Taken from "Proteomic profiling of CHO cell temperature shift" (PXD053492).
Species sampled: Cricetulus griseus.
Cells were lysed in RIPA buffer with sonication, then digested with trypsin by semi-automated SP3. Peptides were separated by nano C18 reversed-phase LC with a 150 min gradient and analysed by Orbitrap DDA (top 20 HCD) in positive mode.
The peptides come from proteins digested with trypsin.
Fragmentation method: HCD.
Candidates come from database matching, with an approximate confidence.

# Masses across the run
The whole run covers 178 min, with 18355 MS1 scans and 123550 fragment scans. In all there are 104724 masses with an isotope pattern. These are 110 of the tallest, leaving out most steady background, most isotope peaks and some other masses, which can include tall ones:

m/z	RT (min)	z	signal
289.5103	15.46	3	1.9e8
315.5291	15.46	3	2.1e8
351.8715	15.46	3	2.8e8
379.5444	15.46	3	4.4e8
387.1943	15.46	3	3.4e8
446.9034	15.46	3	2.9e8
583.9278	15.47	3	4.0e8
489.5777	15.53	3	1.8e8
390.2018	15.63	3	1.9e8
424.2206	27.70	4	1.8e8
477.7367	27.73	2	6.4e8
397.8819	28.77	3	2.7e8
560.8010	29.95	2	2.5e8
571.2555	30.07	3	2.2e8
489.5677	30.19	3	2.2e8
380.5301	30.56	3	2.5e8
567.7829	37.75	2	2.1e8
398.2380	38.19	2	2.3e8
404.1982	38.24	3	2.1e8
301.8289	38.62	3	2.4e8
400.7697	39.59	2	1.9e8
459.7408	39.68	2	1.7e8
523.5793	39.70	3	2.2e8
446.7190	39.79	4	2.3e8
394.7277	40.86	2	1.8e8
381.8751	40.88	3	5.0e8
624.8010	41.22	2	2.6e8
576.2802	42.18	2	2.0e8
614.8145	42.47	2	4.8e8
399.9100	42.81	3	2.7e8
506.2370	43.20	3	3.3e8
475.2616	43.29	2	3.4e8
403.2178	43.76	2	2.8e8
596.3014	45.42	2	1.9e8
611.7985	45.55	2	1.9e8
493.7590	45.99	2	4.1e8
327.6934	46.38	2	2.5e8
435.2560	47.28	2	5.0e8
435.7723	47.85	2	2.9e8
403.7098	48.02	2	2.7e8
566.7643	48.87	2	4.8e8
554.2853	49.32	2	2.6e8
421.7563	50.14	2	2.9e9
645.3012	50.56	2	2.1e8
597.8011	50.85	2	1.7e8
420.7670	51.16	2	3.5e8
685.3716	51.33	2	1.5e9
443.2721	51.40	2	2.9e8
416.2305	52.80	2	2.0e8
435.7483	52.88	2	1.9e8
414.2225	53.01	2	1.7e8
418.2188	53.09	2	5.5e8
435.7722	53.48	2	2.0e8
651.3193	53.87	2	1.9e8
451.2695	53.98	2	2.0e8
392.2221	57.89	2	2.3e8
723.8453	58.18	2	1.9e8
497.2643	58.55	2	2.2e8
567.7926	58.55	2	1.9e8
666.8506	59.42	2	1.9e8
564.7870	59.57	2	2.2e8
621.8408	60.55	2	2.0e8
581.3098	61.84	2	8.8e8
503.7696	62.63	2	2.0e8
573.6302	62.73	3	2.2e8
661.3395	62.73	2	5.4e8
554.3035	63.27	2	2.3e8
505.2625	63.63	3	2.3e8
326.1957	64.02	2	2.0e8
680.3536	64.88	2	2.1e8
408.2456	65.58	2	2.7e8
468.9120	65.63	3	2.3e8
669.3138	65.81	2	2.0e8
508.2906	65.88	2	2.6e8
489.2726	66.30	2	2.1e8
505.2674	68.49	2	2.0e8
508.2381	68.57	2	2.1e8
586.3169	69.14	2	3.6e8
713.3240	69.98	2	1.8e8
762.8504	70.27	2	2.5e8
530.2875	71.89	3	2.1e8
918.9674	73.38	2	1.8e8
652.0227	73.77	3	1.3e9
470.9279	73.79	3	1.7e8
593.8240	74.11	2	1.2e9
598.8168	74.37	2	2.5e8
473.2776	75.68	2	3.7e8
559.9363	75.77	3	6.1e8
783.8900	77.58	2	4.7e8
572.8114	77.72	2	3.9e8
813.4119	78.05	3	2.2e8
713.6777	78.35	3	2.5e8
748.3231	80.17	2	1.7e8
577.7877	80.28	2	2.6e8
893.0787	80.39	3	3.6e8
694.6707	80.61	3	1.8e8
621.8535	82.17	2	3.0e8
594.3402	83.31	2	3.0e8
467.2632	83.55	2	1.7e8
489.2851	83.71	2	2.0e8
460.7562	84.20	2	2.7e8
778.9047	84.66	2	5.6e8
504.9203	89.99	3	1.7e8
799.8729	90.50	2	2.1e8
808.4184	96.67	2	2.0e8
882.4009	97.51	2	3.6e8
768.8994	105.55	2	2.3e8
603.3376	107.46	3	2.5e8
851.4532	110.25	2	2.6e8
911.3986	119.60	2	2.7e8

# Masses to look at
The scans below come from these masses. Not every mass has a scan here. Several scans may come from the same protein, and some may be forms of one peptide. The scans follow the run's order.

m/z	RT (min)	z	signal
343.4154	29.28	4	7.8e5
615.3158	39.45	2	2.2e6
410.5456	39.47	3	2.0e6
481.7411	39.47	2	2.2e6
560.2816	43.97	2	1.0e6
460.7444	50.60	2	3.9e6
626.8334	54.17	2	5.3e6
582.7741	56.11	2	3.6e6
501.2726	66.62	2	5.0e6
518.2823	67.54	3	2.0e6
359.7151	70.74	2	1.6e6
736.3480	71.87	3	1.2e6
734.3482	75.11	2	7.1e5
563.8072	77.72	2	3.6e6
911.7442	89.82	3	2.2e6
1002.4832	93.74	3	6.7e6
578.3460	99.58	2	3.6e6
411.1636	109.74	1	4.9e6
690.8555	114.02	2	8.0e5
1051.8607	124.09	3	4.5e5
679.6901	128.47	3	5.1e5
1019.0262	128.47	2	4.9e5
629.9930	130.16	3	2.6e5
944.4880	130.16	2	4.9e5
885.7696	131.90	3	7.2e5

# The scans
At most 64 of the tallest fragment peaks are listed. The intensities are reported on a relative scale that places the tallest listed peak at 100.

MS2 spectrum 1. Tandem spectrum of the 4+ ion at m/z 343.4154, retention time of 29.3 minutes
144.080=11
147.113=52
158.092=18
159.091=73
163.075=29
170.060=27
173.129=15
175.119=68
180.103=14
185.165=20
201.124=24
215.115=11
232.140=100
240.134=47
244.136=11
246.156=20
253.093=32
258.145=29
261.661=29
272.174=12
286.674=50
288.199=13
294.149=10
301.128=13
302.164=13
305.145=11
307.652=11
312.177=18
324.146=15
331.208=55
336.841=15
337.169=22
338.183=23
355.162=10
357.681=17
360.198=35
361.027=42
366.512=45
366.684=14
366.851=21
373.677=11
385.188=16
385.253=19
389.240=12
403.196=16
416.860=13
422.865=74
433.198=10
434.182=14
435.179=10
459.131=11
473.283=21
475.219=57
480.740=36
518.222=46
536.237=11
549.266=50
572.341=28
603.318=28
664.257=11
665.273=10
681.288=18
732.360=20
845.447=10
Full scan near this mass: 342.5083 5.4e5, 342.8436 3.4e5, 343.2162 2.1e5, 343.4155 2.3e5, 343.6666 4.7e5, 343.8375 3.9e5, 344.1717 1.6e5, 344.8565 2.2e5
Top candidate: SWHDIEKDNAR (prob. 99%)
Protein: Protein transport protein SEC23 (Sec23b, A0A3L7HE66)
Fragment ions: {"175.119": "y1+", "246.156": "y2+", "360.198": "y3+", "475.219": "y4+", "603.318": "y5+", "302.164": "y5++", "732.360": "y6+", "366.684": "y6++", "845.447": "y7+", "480.740": "y8++", "549.266": "y9++", "366.512": "y9+++", "158.092": "y1-NH3+", "357.681": "y6-H2O++", "159.091": "W immonium"}

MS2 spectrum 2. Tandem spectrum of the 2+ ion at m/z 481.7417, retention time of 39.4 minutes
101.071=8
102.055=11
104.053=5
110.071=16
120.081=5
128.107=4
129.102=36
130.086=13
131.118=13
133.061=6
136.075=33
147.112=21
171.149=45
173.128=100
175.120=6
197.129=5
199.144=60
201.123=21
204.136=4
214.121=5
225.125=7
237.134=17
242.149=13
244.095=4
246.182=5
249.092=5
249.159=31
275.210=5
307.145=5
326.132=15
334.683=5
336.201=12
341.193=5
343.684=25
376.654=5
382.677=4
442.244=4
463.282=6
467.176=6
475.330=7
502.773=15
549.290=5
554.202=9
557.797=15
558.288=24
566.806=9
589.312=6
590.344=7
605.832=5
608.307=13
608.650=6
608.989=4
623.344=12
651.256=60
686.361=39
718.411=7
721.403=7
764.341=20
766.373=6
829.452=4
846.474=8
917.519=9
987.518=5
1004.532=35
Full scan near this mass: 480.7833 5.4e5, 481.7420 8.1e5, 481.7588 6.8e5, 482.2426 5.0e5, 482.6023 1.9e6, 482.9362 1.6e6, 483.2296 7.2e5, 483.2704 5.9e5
Top candidate: VVIPSC[Carbamidomethyl]C[Carbamidomethyl]K (prob. 99%)
Protein: ADP-ribosylation factor-binding protein GGA2 isoform X4 (LOC100754853, A0A8C2MHD1)
Fragment ions: {"147.112": "y1+", "307.145": "y2+", "467.176": "y3+", "554.202": "y4+", "651.256": "y5+", "326.132": "y5++", "764.341": "y6+", "382.677": "y6++", "199.144": "b2+", "129.102": "y1-H2O+", "130.086": "y1-NH3+", "171.149": "a2+"}

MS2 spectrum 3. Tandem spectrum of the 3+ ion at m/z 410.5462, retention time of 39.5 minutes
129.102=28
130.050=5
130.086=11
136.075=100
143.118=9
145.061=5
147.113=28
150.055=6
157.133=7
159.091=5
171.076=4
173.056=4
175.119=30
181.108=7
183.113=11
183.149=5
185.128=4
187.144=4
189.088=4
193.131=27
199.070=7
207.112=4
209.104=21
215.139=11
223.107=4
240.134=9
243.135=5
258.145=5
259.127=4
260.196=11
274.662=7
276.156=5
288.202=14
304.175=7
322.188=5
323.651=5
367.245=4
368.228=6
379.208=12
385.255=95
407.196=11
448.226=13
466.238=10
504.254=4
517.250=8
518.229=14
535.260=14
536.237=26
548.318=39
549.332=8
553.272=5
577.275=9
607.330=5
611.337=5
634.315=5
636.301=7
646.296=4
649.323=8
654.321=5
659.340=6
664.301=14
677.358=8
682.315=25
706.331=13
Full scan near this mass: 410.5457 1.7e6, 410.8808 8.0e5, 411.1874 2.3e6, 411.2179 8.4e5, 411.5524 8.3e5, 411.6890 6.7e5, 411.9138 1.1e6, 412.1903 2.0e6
Top candidate: HALGSSEYPIR (prob. 99%)
Protein: Galactokinase (Galk1, A0A3L7HBS5)
Fragment ions: {"175.119": "y1+", "288.202": "y2+", "385.255": "y3+", "193.131": "y3++", "548.318": "y4+", "274.662": "y4++", "677.358": "y5+", "209.104": "b2+", "322.188": "b3+", "379.208": "b4+", "466.238": "b5+", "553.272": "b6+", "682.315": "b7+", "367.245": "y3-H2O+", "368.228": "y3-NH3+", "304.175": "b3-H2O+", "448.226": "b5-H2O+", "535.260": "b6-H2O+", "664.301": "b7-H2O+", "181.108": "a2+", "654.321": "a7+", "145.061": "int(GS)", "157.133": "int(AL-CO)", "185.128": "int(AL)", "240.134": "int(LGS-H2O)", "258.145": "int(LGS)", "136.075": "Y immonium"}

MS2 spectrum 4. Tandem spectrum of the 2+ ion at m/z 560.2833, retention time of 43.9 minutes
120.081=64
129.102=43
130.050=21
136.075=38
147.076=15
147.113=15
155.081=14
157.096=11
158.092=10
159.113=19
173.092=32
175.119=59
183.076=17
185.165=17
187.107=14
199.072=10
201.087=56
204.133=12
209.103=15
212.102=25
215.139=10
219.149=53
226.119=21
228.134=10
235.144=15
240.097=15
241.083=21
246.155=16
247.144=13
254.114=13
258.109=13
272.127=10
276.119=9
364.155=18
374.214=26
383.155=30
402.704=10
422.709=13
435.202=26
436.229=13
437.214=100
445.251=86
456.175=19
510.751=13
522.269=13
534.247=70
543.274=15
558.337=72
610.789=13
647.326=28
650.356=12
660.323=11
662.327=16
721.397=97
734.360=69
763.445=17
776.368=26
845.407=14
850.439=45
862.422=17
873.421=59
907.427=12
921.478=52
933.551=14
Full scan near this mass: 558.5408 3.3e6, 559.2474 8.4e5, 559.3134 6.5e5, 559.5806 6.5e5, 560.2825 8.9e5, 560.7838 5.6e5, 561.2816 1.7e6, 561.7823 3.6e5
Top candidate: VFPNQVAC[Carbamidomethyl]GK (prob. 99%)
Protein: ADP-ribosylation factor-binding protein GGA2 isoform X4 (LOC100754853, A0A8C2MHD1)
Fragment ions: {"147.113": "y1+", "204.133": "y2+", "435.202": "y4+", "662.327": "y6+", "776.368": "y7+", "873.421": "y8+", "437.214": "y8++", "510.751": "y9++", "247.144": "b2+", "129.102": "y1-H2O+", "187.107": "y2-NH3+", "219.149": "a2+", "120.081": "F immonium"}

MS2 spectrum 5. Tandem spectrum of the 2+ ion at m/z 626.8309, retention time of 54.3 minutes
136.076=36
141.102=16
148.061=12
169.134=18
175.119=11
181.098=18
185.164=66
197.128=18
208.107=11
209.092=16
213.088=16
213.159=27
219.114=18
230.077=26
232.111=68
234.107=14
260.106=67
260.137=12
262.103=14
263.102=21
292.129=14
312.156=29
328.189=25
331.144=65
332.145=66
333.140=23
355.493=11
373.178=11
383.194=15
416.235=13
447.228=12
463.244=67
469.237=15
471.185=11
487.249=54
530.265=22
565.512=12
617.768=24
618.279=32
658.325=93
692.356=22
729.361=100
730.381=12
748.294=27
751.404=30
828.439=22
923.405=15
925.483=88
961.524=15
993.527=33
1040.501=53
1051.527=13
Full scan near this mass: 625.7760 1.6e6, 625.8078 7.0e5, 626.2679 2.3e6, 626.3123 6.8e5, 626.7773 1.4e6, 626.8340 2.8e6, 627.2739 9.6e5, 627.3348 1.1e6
Top candidate: LVDPVAGAGGPGSR (prob. 99%)
Protein: CD2 antigen cytoplasmic tail-binding protein 2 (Cd2bp2, G3IN68)
Fragment ions: {"175.119": "y1+", "530.265": "y6+", "658.325": "y8+", "729.361": "y9+", "828.439": "y10+", "925.483": "y11+", "463.244": "y11++", "1040.501": "y12+", "213.159": "b2+", "328.189": "b3+", "185.164": "a2+", "312.156": "int(VDP)", "383.194": "int(DPVA)"}

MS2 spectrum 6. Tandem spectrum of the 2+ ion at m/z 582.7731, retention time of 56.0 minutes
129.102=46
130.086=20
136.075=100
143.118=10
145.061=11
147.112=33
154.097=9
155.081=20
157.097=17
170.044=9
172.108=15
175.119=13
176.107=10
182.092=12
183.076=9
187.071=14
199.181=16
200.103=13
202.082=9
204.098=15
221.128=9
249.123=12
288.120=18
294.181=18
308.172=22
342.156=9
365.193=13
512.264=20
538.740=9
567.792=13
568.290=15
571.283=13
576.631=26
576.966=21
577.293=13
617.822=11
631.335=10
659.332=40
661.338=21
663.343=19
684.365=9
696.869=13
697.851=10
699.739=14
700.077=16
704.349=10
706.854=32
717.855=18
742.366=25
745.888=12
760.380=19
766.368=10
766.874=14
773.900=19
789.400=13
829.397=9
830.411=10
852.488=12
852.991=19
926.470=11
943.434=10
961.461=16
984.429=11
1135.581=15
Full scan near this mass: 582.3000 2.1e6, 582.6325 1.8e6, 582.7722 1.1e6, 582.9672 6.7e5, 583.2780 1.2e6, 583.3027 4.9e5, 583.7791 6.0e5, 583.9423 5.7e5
Top candidate: AVHGFFTSNNA (prob. 99%)
Protein: 26S proteasome non-ATPase regulatory subunit 3 (LOC100759692, A0A9J7G9V4)
Fragment ions: {"204.098": "y2+", "308.172": "b3+", "365.193": "b4+", "512.264": "b5+", "659.332": "b6+", "760.380": "b7+", "961.461": "b9+", "187.071": "y2-NH3+", "538.740": "y10-NH3++", "742.366": "b7-H2O+", "829.397": "b8-H2O+", "143.118": "a2+", "631.335": "a6+", "342.156": "int(HGF)"}

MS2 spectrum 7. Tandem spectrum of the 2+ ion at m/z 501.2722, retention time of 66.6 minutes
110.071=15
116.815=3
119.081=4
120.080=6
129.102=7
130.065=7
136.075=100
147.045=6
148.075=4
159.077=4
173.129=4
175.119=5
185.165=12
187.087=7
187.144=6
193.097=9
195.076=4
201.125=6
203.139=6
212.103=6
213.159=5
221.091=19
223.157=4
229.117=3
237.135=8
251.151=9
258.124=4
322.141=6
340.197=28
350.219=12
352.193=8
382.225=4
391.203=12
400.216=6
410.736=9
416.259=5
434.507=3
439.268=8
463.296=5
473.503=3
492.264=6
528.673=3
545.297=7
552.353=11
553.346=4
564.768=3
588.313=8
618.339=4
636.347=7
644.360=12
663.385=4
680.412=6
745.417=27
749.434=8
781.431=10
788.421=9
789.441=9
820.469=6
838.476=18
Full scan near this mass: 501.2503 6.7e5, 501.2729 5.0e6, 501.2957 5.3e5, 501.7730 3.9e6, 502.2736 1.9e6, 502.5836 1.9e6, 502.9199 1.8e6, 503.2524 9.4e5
Top candidate: none found

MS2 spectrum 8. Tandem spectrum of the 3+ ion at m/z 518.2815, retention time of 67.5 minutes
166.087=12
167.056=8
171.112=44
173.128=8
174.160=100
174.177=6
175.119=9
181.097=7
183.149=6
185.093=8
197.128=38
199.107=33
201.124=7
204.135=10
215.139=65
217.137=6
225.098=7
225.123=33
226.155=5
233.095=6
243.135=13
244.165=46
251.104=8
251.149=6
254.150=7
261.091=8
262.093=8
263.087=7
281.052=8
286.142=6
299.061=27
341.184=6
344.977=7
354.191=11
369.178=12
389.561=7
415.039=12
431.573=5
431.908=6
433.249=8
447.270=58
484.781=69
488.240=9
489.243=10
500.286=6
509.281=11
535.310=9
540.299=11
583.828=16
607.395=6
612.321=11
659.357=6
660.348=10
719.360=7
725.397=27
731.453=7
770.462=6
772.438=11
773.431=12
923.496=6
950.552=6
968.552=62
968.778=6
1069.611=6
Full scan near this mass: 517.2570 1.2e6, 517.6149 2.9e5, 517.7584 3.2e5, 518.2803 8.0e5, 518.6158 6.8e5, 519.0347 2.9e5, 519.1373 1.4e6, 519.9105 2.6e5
Top candidate: ELGSPTPTYHLLPK (prob. 99%)
Protein: Y+L amino acid transporter 2 (Slc7a6, G3HKV8)
Fragment ions: {"244.165": "y2+", "607.395": "y5+", "770.462": "y6+", "968.552": "y8+", "484.781": "y8++", "1069.611": "y9+", "535.310": "y9++", "583.828": "y10++", "243.135": "b2+", "226.155": "y2-H2O+", "950.552": "y8-H2O+", "225.123": "b2-H2O+", "369.178": "b4-H2O+", "215.139": "a2+", "286.142": "int(SPT)", "725.397": "int(PTYHLL)"}

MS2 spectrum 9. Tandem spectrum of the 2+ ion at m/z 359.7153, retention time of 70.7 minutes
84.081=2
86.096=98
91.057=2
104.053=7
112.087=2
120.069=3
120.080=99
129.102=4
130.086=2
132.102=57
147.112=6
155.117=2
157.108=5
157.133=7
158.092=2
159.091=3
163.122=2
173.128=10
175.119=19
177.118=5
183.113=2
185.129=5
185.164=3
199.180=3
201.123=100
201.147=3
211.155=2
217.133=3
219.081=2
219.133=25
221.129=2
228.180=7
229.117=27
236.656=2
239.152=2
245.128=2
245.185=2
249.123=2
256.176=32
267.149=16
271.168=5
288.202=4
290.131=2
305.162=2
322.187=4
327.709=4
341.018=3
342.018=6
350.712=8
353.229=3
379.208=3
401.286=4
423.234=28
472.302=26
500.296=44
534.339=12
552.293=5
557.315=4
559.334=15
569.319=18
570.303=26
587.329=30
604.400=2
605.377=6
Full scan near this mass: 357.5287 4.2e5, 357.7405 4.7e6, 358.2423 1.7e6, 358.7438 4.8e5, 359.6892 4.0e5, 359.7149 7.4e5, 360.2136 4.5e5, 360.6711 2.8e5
Top candidate: unidentified

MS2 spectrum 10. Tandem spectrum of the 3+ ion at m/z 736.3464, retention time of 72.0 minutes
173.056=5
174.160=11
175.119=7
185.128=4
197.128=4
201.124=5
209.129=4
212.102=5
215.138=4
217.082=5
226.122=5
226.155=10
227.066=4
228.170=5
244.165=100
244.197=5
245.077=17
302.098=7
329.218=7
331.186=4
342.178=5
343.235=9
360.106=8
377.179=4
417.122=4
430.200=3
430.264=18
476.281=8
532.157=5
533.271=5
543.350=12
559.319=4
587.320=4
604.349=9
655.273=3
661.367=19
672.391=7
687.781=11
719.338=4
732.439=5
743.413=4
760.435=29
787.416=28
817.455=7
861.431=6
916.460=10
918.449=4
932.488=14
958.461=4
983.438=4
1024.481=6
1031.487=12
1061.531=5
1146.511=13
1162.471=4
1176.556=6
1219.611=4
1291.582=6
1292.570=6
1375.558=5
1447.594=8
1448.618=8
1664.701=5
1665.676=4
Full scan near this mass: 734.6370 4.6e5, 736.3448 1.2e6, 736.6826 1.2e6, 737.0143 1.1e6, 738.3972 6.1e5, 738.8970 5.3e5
Top candidate: KVTFQGVGDEDDEDEISVPK (prob. 99%)
Protein: CD2 antigen cytoplasmic tail-binding protein 2 (Cd2bp2, G3IN68)
Fragment ions: {"244.165": "y2+", "343.235": "y3+", "430.264": "y4+", "543.350": "y5+", "672.391": "y6+", "787.416": "y7+", "916.460": "y8+", "1031.487": "y9+", "1146.511": "y10+", "1447.594": "y13+", "228.170": "b2+", "329.218": "b3+", "476.281": "b4+", "604.349": "b5+", "661.367": "b6+", "331.186": "b6++", "760.435": "b7+", "817.455": "b8+", "932.488": "b9+", "1061.531": "b10+", "1176.556": "b11+", "1291.582": "b12+", "1664.701": "b15+", "226.155": "y2-H2O+", "587.320": "b5-NH3+", "743.413": "b7-NH3+", "732.439": "a7+", "173.056": "int(GD)", "197.128": "int(VP)", "201.124": "int(VT)", "217.082": "int(DE-CO)", "227.066": "int(DE-H2O)", "245.077": "int(DE)", "302.098": "int(GDE)", "342.178": "int(QGVG)", "377.179": "int(TFQ)", "417.122": "int(GDED)"}

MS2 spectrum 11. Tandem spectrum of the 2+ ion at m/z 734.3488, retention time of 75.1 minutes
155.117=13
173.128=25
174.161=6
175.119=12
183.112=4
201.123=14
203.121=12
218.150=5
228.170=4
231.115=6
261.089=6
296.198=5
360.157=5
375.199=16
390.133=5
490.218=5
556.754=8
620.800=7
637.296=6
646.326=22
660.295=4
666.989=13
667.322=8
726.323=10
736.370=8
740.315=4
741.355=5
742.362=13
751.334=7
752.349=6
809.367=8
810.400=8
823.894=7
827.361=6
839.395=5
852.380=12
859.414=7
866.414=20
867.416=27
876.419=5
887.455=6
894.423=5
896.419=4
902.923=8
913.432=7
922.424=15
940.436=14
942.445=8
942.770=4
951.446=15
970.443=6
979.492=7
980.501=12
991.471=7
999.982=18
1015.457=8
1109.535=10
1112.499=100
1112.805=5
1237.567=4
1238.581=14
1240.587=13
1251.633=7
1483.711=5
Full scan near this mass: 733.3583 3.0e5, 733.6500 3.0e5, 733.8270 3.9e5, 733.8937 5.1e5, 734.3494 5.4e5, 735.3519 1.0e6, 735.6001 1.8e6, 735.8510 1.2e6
Top candidate: VMEELGYPNPYR (prob. 99%)
Protein: Ferrochelatase (Fech, A0A9J7JAG8)
Fragment ions: {"175.119": "y1+", "646.326": "y5+", "866.414": "y7+", "979.492": "y8+", "1237.567": "y10+", "231.115": "b2+", "360.157": "b3+", "1015.457": "b9-H2O+", "1112.499": "b10-H2O+", "203.121": "a2+", "390.133": "int(MEE)"}

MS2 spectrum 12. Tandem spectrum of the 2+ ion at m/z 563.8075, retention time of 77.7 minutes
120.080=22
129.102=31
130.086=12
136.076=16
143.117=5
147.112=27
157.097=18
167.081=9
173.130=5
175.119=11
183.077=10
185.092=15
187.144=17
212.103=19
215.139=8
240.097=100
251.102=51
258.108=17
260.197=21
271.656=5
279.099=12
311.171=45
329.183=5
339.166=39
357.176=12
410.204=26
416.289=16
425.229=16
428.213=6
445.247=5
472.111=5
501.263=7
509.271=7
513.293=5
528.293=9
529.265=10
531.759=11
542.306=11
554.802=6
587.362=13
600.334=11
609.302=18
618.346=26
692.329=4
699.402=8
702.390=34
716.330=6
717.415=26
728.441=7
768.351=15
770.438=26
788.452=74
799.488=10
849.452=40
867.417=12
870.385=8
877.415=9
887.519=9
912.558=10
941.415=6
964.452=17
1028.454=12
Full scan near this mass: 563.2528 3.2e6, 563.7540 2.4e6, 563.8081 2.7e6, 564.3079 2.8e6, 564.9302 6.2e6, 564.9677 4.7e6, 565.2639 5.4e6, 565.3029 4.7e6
Top candidate: SPGPAETVQLK (prob. 98%)
Protein: Y+L amino acid transporter 2 (Slc7a6, G3HKV8)
Fragment ions: {"147.112": "y1+", "260.197": "y2+", "717.415": "y6+", "788.452": "y7+", "185.092": "b2+", "339.166": "b4+", "410.204": "b5+", "867.417": "b9+", "129.102": "y1-H2O+", "130.086": "y1-NH3+", "699.402": "y6-H2O+", "770.438": "y7-H2O+", "167.081": "b2-H2O+", "157.097": "a2+", "311.171": "a4+", "554.802": "parent-H2O++", "329.183": "int(TVQ)"}

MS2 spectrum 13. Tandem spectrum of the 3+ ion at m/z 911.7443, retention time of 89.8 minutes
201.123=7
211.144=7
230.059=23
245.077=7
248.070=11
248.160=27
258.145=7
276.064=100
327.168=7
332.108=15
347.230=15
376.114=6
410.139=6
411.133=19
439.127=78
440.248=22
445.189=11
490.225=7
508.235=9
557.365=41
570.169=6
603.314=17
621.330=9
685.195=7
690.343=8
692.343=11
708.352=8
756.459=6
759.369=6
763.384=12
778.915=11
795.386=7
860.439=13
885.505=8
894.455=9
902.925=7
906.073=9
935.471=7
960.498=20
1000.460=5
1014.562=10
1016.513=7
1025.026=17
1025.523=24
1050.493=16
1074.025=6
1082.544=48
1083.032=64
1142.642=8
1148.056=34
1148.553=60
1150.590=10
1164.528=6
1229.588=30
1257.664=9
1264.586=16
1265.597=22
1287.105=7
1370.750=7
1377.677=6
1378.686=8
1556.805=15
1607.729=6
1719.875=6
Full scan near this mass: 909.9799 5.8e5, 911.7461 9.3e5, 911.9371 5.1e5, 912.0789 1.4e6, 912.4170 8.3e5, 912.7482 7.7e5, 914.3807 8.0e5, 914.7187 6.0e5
Top candidate: C[Carbamidomethyl]DYMDEVTYGELDKEEAQPIVTK (prob. 99%)
Protein: Heterogeneous nuclear ribonucleoprotein U-like protein 2 (Hnrnpul2, A0A8C2MC73)
Fragment ions: {"248.160": "y2+", "347.230": "y3+", "557.365": "y5+", "756.459": "y7+", "885.505": "y8+", "1142.642": "y10+", "1257.664": "y11+", "1370.750": "y12+", "1556.805": "y14+", "778.915": "y14++", "1719.875": "y15+", "860.439": "y15++", "960.498": "y17++", "1025.026": "y18++", "1082.544": "y19++", "1148.056": "y20++", "1229.588": "y21++", "1287.105": "y22++", "276.064": "b2+", "439.127": "b3+", "570.169": "b4+", "685.195": "b5+", "1016.513": "y18-NH3++", "1074.025": "y19-NH3++", "248.070": "a2+", "411.133": "a3+", "906.073": "parent-NH3+++", "201.123": "int(VT)", "211.144": "int(PI)", "245.077": "int(DE)", "258.145": "int(KE)", "376.114": "int(MDE)", "410.139": "int(DYM)", "1025.523": "y18++ M+1", "1148.553": "y20++ M+1"}

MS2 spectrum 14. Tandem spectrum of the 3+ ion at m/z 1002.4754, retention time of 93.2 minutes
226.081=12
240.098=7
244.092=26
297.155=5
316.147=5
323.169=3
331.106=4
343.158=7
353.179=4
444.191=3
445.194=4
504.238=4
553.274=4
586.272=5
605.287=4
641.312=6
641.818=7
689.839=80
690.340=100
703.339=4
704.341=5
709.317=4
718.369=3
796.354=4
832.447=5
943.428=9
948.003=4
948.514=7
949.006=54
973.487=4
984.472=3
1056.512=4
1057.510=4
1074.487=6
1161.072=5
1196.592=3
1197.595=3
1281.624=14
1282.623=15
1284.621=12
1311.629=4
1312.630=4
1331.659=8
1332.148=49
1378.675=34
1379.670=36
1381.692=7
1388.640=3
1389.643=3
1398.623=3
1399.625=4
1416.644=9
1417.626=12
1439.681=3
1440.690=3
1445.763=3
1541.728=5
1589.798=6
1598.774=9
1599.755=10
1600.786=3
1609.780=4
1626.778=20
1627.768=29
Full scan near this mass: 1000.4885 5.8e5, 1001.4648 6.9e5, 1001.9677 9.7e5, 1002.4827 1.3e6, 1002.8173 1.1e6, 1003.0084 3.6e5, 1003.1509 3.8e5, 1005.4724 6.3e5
Top candidate: not identified

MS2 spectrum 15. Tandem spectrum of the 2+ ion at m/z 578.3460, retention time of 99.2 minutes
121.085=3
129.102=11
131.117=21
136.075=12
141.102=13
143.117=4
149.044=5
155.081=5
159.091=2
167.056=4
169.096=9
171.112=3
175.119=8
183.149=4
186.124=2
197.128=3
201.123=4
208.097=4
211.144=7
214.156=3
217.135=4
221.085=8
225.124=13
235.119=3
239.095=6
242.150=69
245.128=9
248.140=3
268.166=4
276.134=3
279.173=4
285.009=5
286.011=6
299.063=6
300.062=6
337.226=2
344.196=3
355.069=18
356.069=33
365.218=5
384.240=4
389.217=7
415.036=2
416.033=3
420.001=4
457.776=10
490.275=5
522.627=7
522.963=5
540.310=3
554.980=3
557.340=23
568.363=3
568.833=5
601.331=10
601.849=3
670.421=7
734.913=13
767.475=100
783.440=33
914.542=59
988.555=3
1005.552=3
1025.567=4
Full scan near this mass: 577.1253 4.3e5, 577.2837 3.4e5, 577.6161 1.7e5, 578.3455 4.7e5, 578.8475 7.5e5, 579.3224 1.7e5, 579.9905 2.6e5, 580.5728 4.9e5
Top candidate: LQFPLPTALR (prob. 99%)
Protein: Galactokinase (Galk1, A0A3L7HBS5)
Fragment ions: {"175.119": "y1+", "557.340": "y5+", "279.173": "y5++", "670.421": "y6+", "767.475": "y7+", "384.240": "y7++", "914.542": "y8+", "457.776": "y8++", "242.150": "b2+", "389.217": "b3+", "540.310": "y5-NH3+", "1025.567": "y9-NH3+", "225.124": "b2-NH3+", "214.156": "a2+", "183.149": "int(PL-CO)", "211.144": "int(PL)", "217.135": "int(FP-CO)", "245.128": "int(FP)", "248.140": "int(QF-CO)", "276.134": "int(QF)"}

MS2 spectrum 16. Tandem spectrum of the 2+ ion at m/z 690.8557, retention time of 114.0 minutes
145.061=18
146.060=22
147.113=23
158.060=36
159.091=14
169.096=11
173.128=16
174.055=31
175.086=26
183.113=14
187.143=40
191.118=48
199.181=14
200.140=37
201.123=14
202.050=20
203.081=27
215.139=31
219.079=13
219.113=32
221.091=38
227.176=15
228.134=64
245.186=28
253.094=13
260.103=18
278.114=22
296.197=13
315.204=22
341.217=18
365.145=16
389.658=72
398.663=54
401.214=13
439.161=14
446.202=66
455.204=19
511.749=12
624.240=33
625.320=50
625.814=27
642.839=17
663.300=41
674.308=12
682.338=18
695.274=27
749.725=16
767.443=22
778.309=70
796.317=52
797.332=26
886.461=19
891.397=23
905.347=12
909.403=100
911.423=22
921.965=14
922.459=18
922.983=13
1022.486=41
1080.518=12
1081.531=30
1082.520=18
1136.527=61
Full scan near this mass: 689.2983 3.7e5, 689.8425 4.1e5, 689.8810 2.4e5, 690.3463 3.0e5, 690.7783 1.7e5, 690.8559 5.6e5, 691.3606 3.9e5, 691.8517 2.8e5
Top candidate: HDADGQATLLNLL (prob. 99%)
Protein: 26S proteasome non-ATPase regulatory subunit 3 (LOC100759692, A0A9J7G9V4)
Fragment ions: {"245.186": "y2+", "253.094": "b2+", "439.161": "b4+", "624.240": "b6+", "695.274": "b7+", "796.317": "b8+", "398.663": "b8++", "909.403": "b9+", "455.204": "b9++", "1022.486": "b10+", "511.749": "b10++", "1136.527": "b11+", "625.320": "b12++", "227.176": "y2-H2O+", "341.217": "y3-H2O+", "778.309": "b8-H2O+", "389.658": "b8-H2O++", "891.397": "b9-H2O+", "446.202": "b9-H2O++", "682.338": "parent-NH3++", "187.143": "int(TL-CO)", "200.140": "int(LN-CO)", "215.139": "int(TL)", "228.134": "int(LN)"}

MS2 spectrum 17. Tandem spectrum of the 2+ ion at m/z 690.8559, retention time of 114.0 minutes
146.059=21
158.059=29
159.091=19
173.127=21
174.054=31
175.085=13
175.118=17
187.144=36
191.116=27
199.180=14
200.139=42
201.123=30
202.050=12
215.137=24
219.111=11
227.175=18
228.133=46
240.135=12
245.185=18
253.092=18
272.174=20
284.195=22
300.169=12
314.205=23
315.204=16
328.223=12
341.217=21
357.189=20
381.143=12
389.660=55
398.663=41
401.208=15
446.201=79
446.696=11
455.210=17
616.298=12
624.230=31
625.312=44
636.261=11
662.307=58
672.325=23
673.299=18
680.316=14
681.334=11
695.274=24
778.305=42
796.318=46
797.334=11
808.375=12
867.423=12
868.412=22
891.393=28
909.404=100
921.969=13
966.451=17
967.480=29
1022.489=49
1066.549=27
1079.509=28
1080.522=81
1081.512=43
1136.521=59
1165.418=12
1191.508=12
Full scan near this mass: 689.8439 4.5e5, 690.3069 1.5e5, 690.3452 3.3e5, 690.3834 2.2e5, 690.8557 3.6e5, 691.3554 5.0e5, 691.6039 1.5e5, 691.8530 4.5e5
The same precursor as scan 16 and at about the same time. The peaks in common include scan 16's b8+, b8++, b9+, b9++, b10+, b11+, b12++ and y2+.
Top candidate: HDADGQATLLNLL (prob. 99%)
Protein: 26S proteasome non-ATPase regulatory subunit 3 (LOC100759692, A0A9J7G9V4)
Fragment ions: {"245.185": "y2+", "253.092": "b2+", "624.230": "b6+", "695.274": "b7+", "796.318": "b8+", "398.663": "b8++", "909.404": "b9+", "455.210": "b9++", "1022.489": "b10+", "1136.521": "b11+", "625.312": "b12++", "227.175": "y2-H2O+", "341.217": "y3-H2O+", "778.305": "b8-H2O+", "389.660": "b8-H2O++", "891.393": "b9-H2O+", "446.201": "b9-H2O++", "446.696": "b9-NH3++", "616.298": "b12-H2O++", "328.223": "int(TLL)"}

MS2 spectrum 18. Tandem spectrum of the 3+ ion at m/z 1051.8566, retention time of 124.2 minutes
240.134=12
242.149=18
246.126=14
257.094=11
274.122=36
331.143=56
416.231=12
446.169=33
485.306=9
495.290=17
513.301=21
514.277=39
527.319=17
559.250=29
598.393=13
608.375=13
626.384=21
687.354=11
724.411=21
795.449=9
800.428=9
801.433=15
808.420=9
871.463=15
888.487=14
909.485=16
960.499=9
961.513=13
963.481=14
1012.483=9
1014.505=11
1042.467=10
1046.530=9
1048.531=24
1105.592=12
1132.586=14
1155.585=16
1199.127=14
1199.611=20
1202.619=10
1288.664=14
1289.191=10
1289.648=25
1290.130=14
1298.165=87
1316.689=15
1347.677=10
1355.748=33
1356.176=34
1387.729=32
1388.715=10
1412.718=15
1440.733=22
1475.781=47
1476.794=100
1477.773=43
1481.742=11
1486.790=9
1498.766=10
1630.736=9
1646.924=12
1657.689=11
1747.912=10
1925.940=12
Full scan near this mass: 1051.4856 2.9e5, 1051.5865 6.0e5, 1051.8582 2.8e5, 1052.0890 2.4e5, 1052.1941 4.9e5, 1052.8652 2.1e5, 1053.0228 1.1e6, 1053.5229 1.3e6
Top candidate: IC[Carbamidomethyl]GLDPTSTLGIYFEVVNQHNAPIPQGGR (prob. 99%)
Protein: Protein transport protein SEC23 (Sec23b, A0A3L7HE66)
Fragment ions: {"514.277": "y5+", "724.411": "y7+", "795.449": "y8+", "909.485": "y9+", "1046.530": "y10+", "1288.664": "y12+", "1387.729": "y13+", "1486.790": "y14+", "808.420": "y15++", "1925.940": "y17+", "963.481": "y17++", "1048.531": "y19++", "1155.585": "y21++", "1199.127": "y22++", "1298.165": "y24++", "1440.733": "y27++", "274.122": "b2+", "331.143": "b3+", "559.250": "b5+", "1289.648": "y24-NH3++", "1481.742": "b28-NH3++", "246.126": "a2+", "446.169": "int(C[Carbamidomethyl]GLD)"}

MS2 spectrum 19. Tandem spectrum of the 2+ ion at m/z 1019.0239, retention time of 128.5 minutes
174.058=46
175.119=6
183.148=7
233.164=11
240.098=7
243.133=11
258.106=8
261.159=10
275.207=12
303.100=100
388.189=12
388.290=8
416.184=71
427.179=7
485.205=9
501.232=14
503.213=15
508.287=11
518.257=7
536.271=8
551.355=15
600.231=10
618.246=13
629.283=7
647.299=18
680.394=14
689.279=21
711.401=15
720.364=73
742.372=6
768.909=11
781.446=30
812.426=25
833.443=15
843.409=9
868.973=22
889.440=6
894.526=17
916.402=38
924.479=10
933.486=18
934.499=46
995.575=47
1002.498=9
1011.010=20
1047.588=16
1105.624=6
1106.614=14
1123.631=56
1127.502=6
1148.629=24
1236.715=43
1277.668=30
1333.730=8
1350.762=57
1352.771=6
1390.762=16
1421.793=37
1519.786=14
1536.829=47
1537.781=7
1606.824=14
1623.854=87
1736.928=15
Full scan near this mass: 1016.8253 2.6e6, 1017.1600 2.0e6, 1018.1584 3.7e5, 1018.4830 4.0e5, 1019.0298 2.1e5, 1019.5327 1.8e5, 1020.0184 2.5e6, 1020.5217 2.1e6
Top candidate: FLEQELETITIPDLYGR (prob. 99%)
Protein: Phospholipid transfer protein (Pltp, G3H8V4)
Fragment ions: {"175.119": "y1+", "508.287": "y4+", "720.364": "y6+", "833.443": "y7+", "934.499": "y8+", "1047.588": "y9+", "1148.629": "y10+", "1277.668": "y11+", "1390.762": "y12+", "1519.786": "y13+", "261.159": "b2+", "518.257": "b4+", "647.299": "b5+", "889.440": "b7+", "501.232": "b4-NH3+", "629.283": "b5-H2O+", "742.372": "b6-H2O+", "233.164": "a2+"}

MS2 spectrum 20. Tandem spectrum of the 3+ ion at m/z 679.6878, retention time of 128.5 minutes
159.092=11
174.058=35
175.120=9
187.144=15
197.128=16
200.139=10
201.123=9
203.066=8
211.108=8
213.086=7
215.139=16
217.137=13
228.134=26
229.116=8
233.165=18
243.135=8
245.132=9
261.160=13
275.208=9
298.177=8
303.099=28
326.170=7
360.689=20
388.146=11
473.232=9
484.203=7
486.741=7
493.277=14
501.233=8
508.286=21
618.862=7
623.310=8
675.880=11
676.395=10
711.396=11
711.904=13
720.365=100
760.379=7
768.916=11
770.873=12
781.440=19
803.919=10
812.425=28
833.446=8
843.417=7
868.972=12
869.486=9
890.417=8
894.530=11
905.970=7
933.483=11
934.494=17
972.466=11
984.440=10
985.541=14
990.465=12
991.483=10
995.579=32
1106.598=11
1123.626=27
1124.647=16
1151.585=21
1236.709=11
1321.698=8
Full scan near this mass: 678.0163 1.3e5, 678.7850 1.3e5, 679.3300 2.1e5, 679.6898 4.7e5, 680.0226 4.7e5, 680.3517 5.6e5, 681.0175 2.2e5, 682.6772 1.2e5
Same neutral mass as scan 19, in a different charge state and at about the same time. Shared peaks include that scan's b2+, y1+, y4+, y6+, y7+ and y8+.
Top candidate: FLEQELETITIPDLYGR (prob. 99%)
Protein: Phospholipid transfer protein (Pltp, G3H8V4)
Fragment ions: {"175.120": "y1+", "508.286": "y4+", "623.310": "y5+", "720.365": "y6+", "360.689": "y6++", "833.446": "y7+", "934.494": "y8+", "261.160": "b2+", "760.379": "b6+", "990.465": "b8+", "501.233": "b4-NH3+", "972.466": "b8-H2O+", "233.165": "a2+", "326.170": "int(IPD)"}

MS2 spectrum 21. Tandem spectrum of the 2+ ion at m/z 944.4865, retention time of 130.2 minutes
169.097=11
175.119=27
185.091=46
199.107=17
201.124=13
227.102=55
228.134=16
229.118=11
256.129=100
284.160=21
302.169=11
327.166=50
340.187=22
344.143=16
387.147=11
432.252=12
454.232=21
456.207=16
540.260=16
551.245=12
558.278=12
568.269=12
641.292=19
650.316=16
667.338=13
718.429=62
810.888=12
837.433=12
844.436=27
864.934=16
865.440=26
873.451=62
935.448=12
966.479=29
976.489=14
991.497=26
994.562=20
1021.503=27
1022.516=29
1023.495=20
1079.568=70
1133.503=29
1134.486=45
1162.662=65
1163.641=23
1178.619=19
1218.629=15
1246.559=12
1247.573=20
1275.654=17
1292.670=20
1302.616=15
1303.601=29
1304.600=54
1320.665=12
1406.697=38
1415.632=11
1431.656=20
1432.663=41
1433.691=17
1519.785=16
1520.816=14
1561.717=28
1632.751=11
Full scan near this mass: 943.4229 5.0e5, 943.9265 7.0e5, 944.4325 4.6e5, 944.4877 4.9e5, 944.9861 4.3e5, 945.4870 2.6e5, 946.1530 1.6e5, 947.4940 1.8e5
Top candidate: AAPEINNVIEEATEFIK (prob. 99%)
Protein: FUN14 domain-containing protein 1 (Fundc1, A0A061HV22)
Fragment ions: {"837.433": "y7+", "966.479": "y8+", "1079.568": "y9+", "1178.619": "y10+", "1292.670": "y11+", "1406.697": "y12+", "1519.785": "y13+", "873.451": "y15++", "1275.654": "y11-NH3+", "864.934": "y15-NH3++", "865.440": "y15-NH3++ M+1"}

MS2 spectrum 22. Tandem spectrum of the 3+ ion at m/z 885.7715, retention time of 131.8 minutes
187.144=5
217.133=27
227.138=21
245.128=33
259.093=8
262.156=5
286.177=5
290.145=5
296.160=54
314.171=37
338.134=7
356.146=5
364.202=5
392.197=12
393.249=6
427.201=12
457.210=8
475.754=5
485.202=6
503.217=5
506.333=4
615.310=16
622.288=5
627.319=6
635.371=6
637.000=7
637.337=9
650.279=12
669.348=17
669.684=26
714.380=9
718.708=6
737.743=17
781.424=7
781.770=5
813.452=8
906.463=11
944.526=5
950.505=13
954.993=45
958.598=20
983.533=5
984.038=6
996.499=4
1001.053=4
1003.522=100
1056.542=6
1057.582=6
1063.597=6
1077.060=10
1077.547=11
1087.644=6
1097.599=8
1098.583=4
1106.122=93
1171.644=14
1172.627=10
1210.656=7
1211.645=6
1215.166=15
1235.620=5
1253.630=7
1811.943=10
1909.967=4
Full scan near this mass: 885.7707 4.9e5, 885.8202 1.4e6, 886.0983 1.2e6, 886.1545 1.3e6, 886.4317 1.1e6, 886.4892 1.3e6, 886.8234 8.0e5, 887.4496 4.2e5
Top candidate: EEPFFPPPEEFVFIHVVPVEDR (prob. 99%)
Protein: Heterogeneous nuclear ribonucleoprotein U-like protein 2 (Hnrnpul2, A0A8C2MC73)
Fragment ions: {"290.145": "y2+", "615.310": "y5+", "714.380": "y6+", "813.452": "y7+", "950.505": "y8+", "475.754": "y8++", "1063.597": "y9+", "1210.656": "y10+", "1811.943": "y15+", "906.463": "y15++", "954.993": "y16++", "1003.522": "y17++", "1077.060": "y18++", "259.093": "b2+", "356.146": "b3+", "503.217": "b4+", "650.279": "b5+", "338.134": "b3-H2O+", "485.202": "b4-H2O+", "622.288": "a5+", "392.197": "int(PFF)"}

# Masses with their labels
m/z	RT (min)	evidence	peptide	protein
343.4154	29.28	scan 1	SWHDIEKDNAR	Sec23b
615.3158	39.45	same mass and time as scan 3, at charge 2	HALGSSEYPIR	Galk1
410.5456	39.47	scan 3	HALGSSEYPIR	Galk1
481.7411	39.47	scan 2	VVIPSC[Carbamidomethyl]C[Carbamidomethyl]K	ADP-ribosylation factor-binding protein GGA2 isoform X4 (A0A8C2MHD1)
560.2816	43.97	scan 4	VFPNQVAC[Carbamidomethyl]GK	ADP-ribosylation factor-binding protein GGA2 isoform X4 (A0A8C2MHD1)
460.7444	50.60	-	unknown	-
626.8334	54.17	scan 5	LVDPVAGAGGPGSR	Cd2bp2
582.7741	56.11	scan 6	AVHGFFTSNNA	26S proteasome non-ATPase regulatory subunit 3 (A0A9J7G9V4)
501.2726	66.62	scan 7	unknown	-
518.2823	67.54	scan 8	ELGSPTPTYHLLPK	Slc7a6
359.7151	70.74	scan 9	unknown	-
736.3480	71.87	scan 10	KVTFQGVGDEDDEDEISVPK	Cd2bp2
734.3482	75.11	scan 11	VMEELGYPNPYR	Fech
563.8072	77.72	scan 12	SPGPAETVQLK	Slc7a6
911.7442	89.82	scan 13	C[Carbamidomethyl]DYMDEVTYGELDKEEAQPIVTK	Hnrnpul2
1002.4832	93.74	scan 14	unknown	-
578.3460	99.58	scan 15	LQFPLPTALR	Galk1
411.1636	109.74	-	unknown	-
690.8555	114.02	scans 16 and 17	HDADGQATLLNLL	26S proteasome non-ATPase regulatory subunit 3 (A0A9J7G9V4)
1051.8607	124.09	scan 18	IC[Carbamidomethyl]GLDPTSTLGIYFEVVNQHNAPIPQGGR	Sec23b
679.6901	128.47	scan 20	FLEQELETITIPDLYGR	Pltp
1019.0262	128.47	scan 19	FLEQELETITIPDLYGR	Pltp
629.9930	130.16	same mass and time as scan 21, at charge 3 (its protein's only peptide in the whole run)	AAPEINNVIEEATEFIK	Fundc1 (rests on one peptide)
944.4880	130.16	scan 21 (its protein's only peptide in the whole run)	AAPEINNVIEEATEFIK	Fundc1 (rests on one peptide)
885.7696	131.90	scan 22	EEPFFPPPEEFVFIHVVPVEDR	Hnrnpul2

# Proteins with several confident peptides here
- Scans 1 and 18: 2 peptides of Protein transport protein SEC23 (Sec23b, A0A3L7HE66). These scans cover residues 314-324 and 450-478 of its 767 residues.
- Scans 2 and 4: 2 peptides of ADP-ribosylation factor-binding protein GGA2 isoform X4 (LOC100754853, A0A8C2MHD1). These scans cover residues 339-348 and 379-386 of its 605 residues.
- Scans 3 and 15: 2 peptides of Galactokinase (Galk1, A0A3L7HBS5). These scans cover residues 88-97 and 229-239 of its 392 residues.
- Scans 5 and 10: 2 peptides of CD2 antigen cytoplasmic tail-binding protein 2 (Cd2bp2, G3IN68). These scans cover residues 5-24 and 27-40 of its 341 residues.
- Scans 6, 16 and 17: 2 peptides of 26S proteasome non-ATPase regulatory subunit 3 (LOC100759692, A0A9J7G9V4). These scans cover residues 113-123 and 239-251 of its 531 residues.
- Scans 8 and 12: 2 peptides of Y+L amino acid transporter 2 (Slc7a6, G3HKV8). These scans cover residues 5-18 and 32-42 of its 515 residues.
- Scans 13 and 22: 2 peptides of Heterogeneous nuclear ribonucleoprotein U-like protein 2 (Hnrnpul2, A0A8C2MC73). These scans cover residues 416-437 and 600-622 of its 745 residues.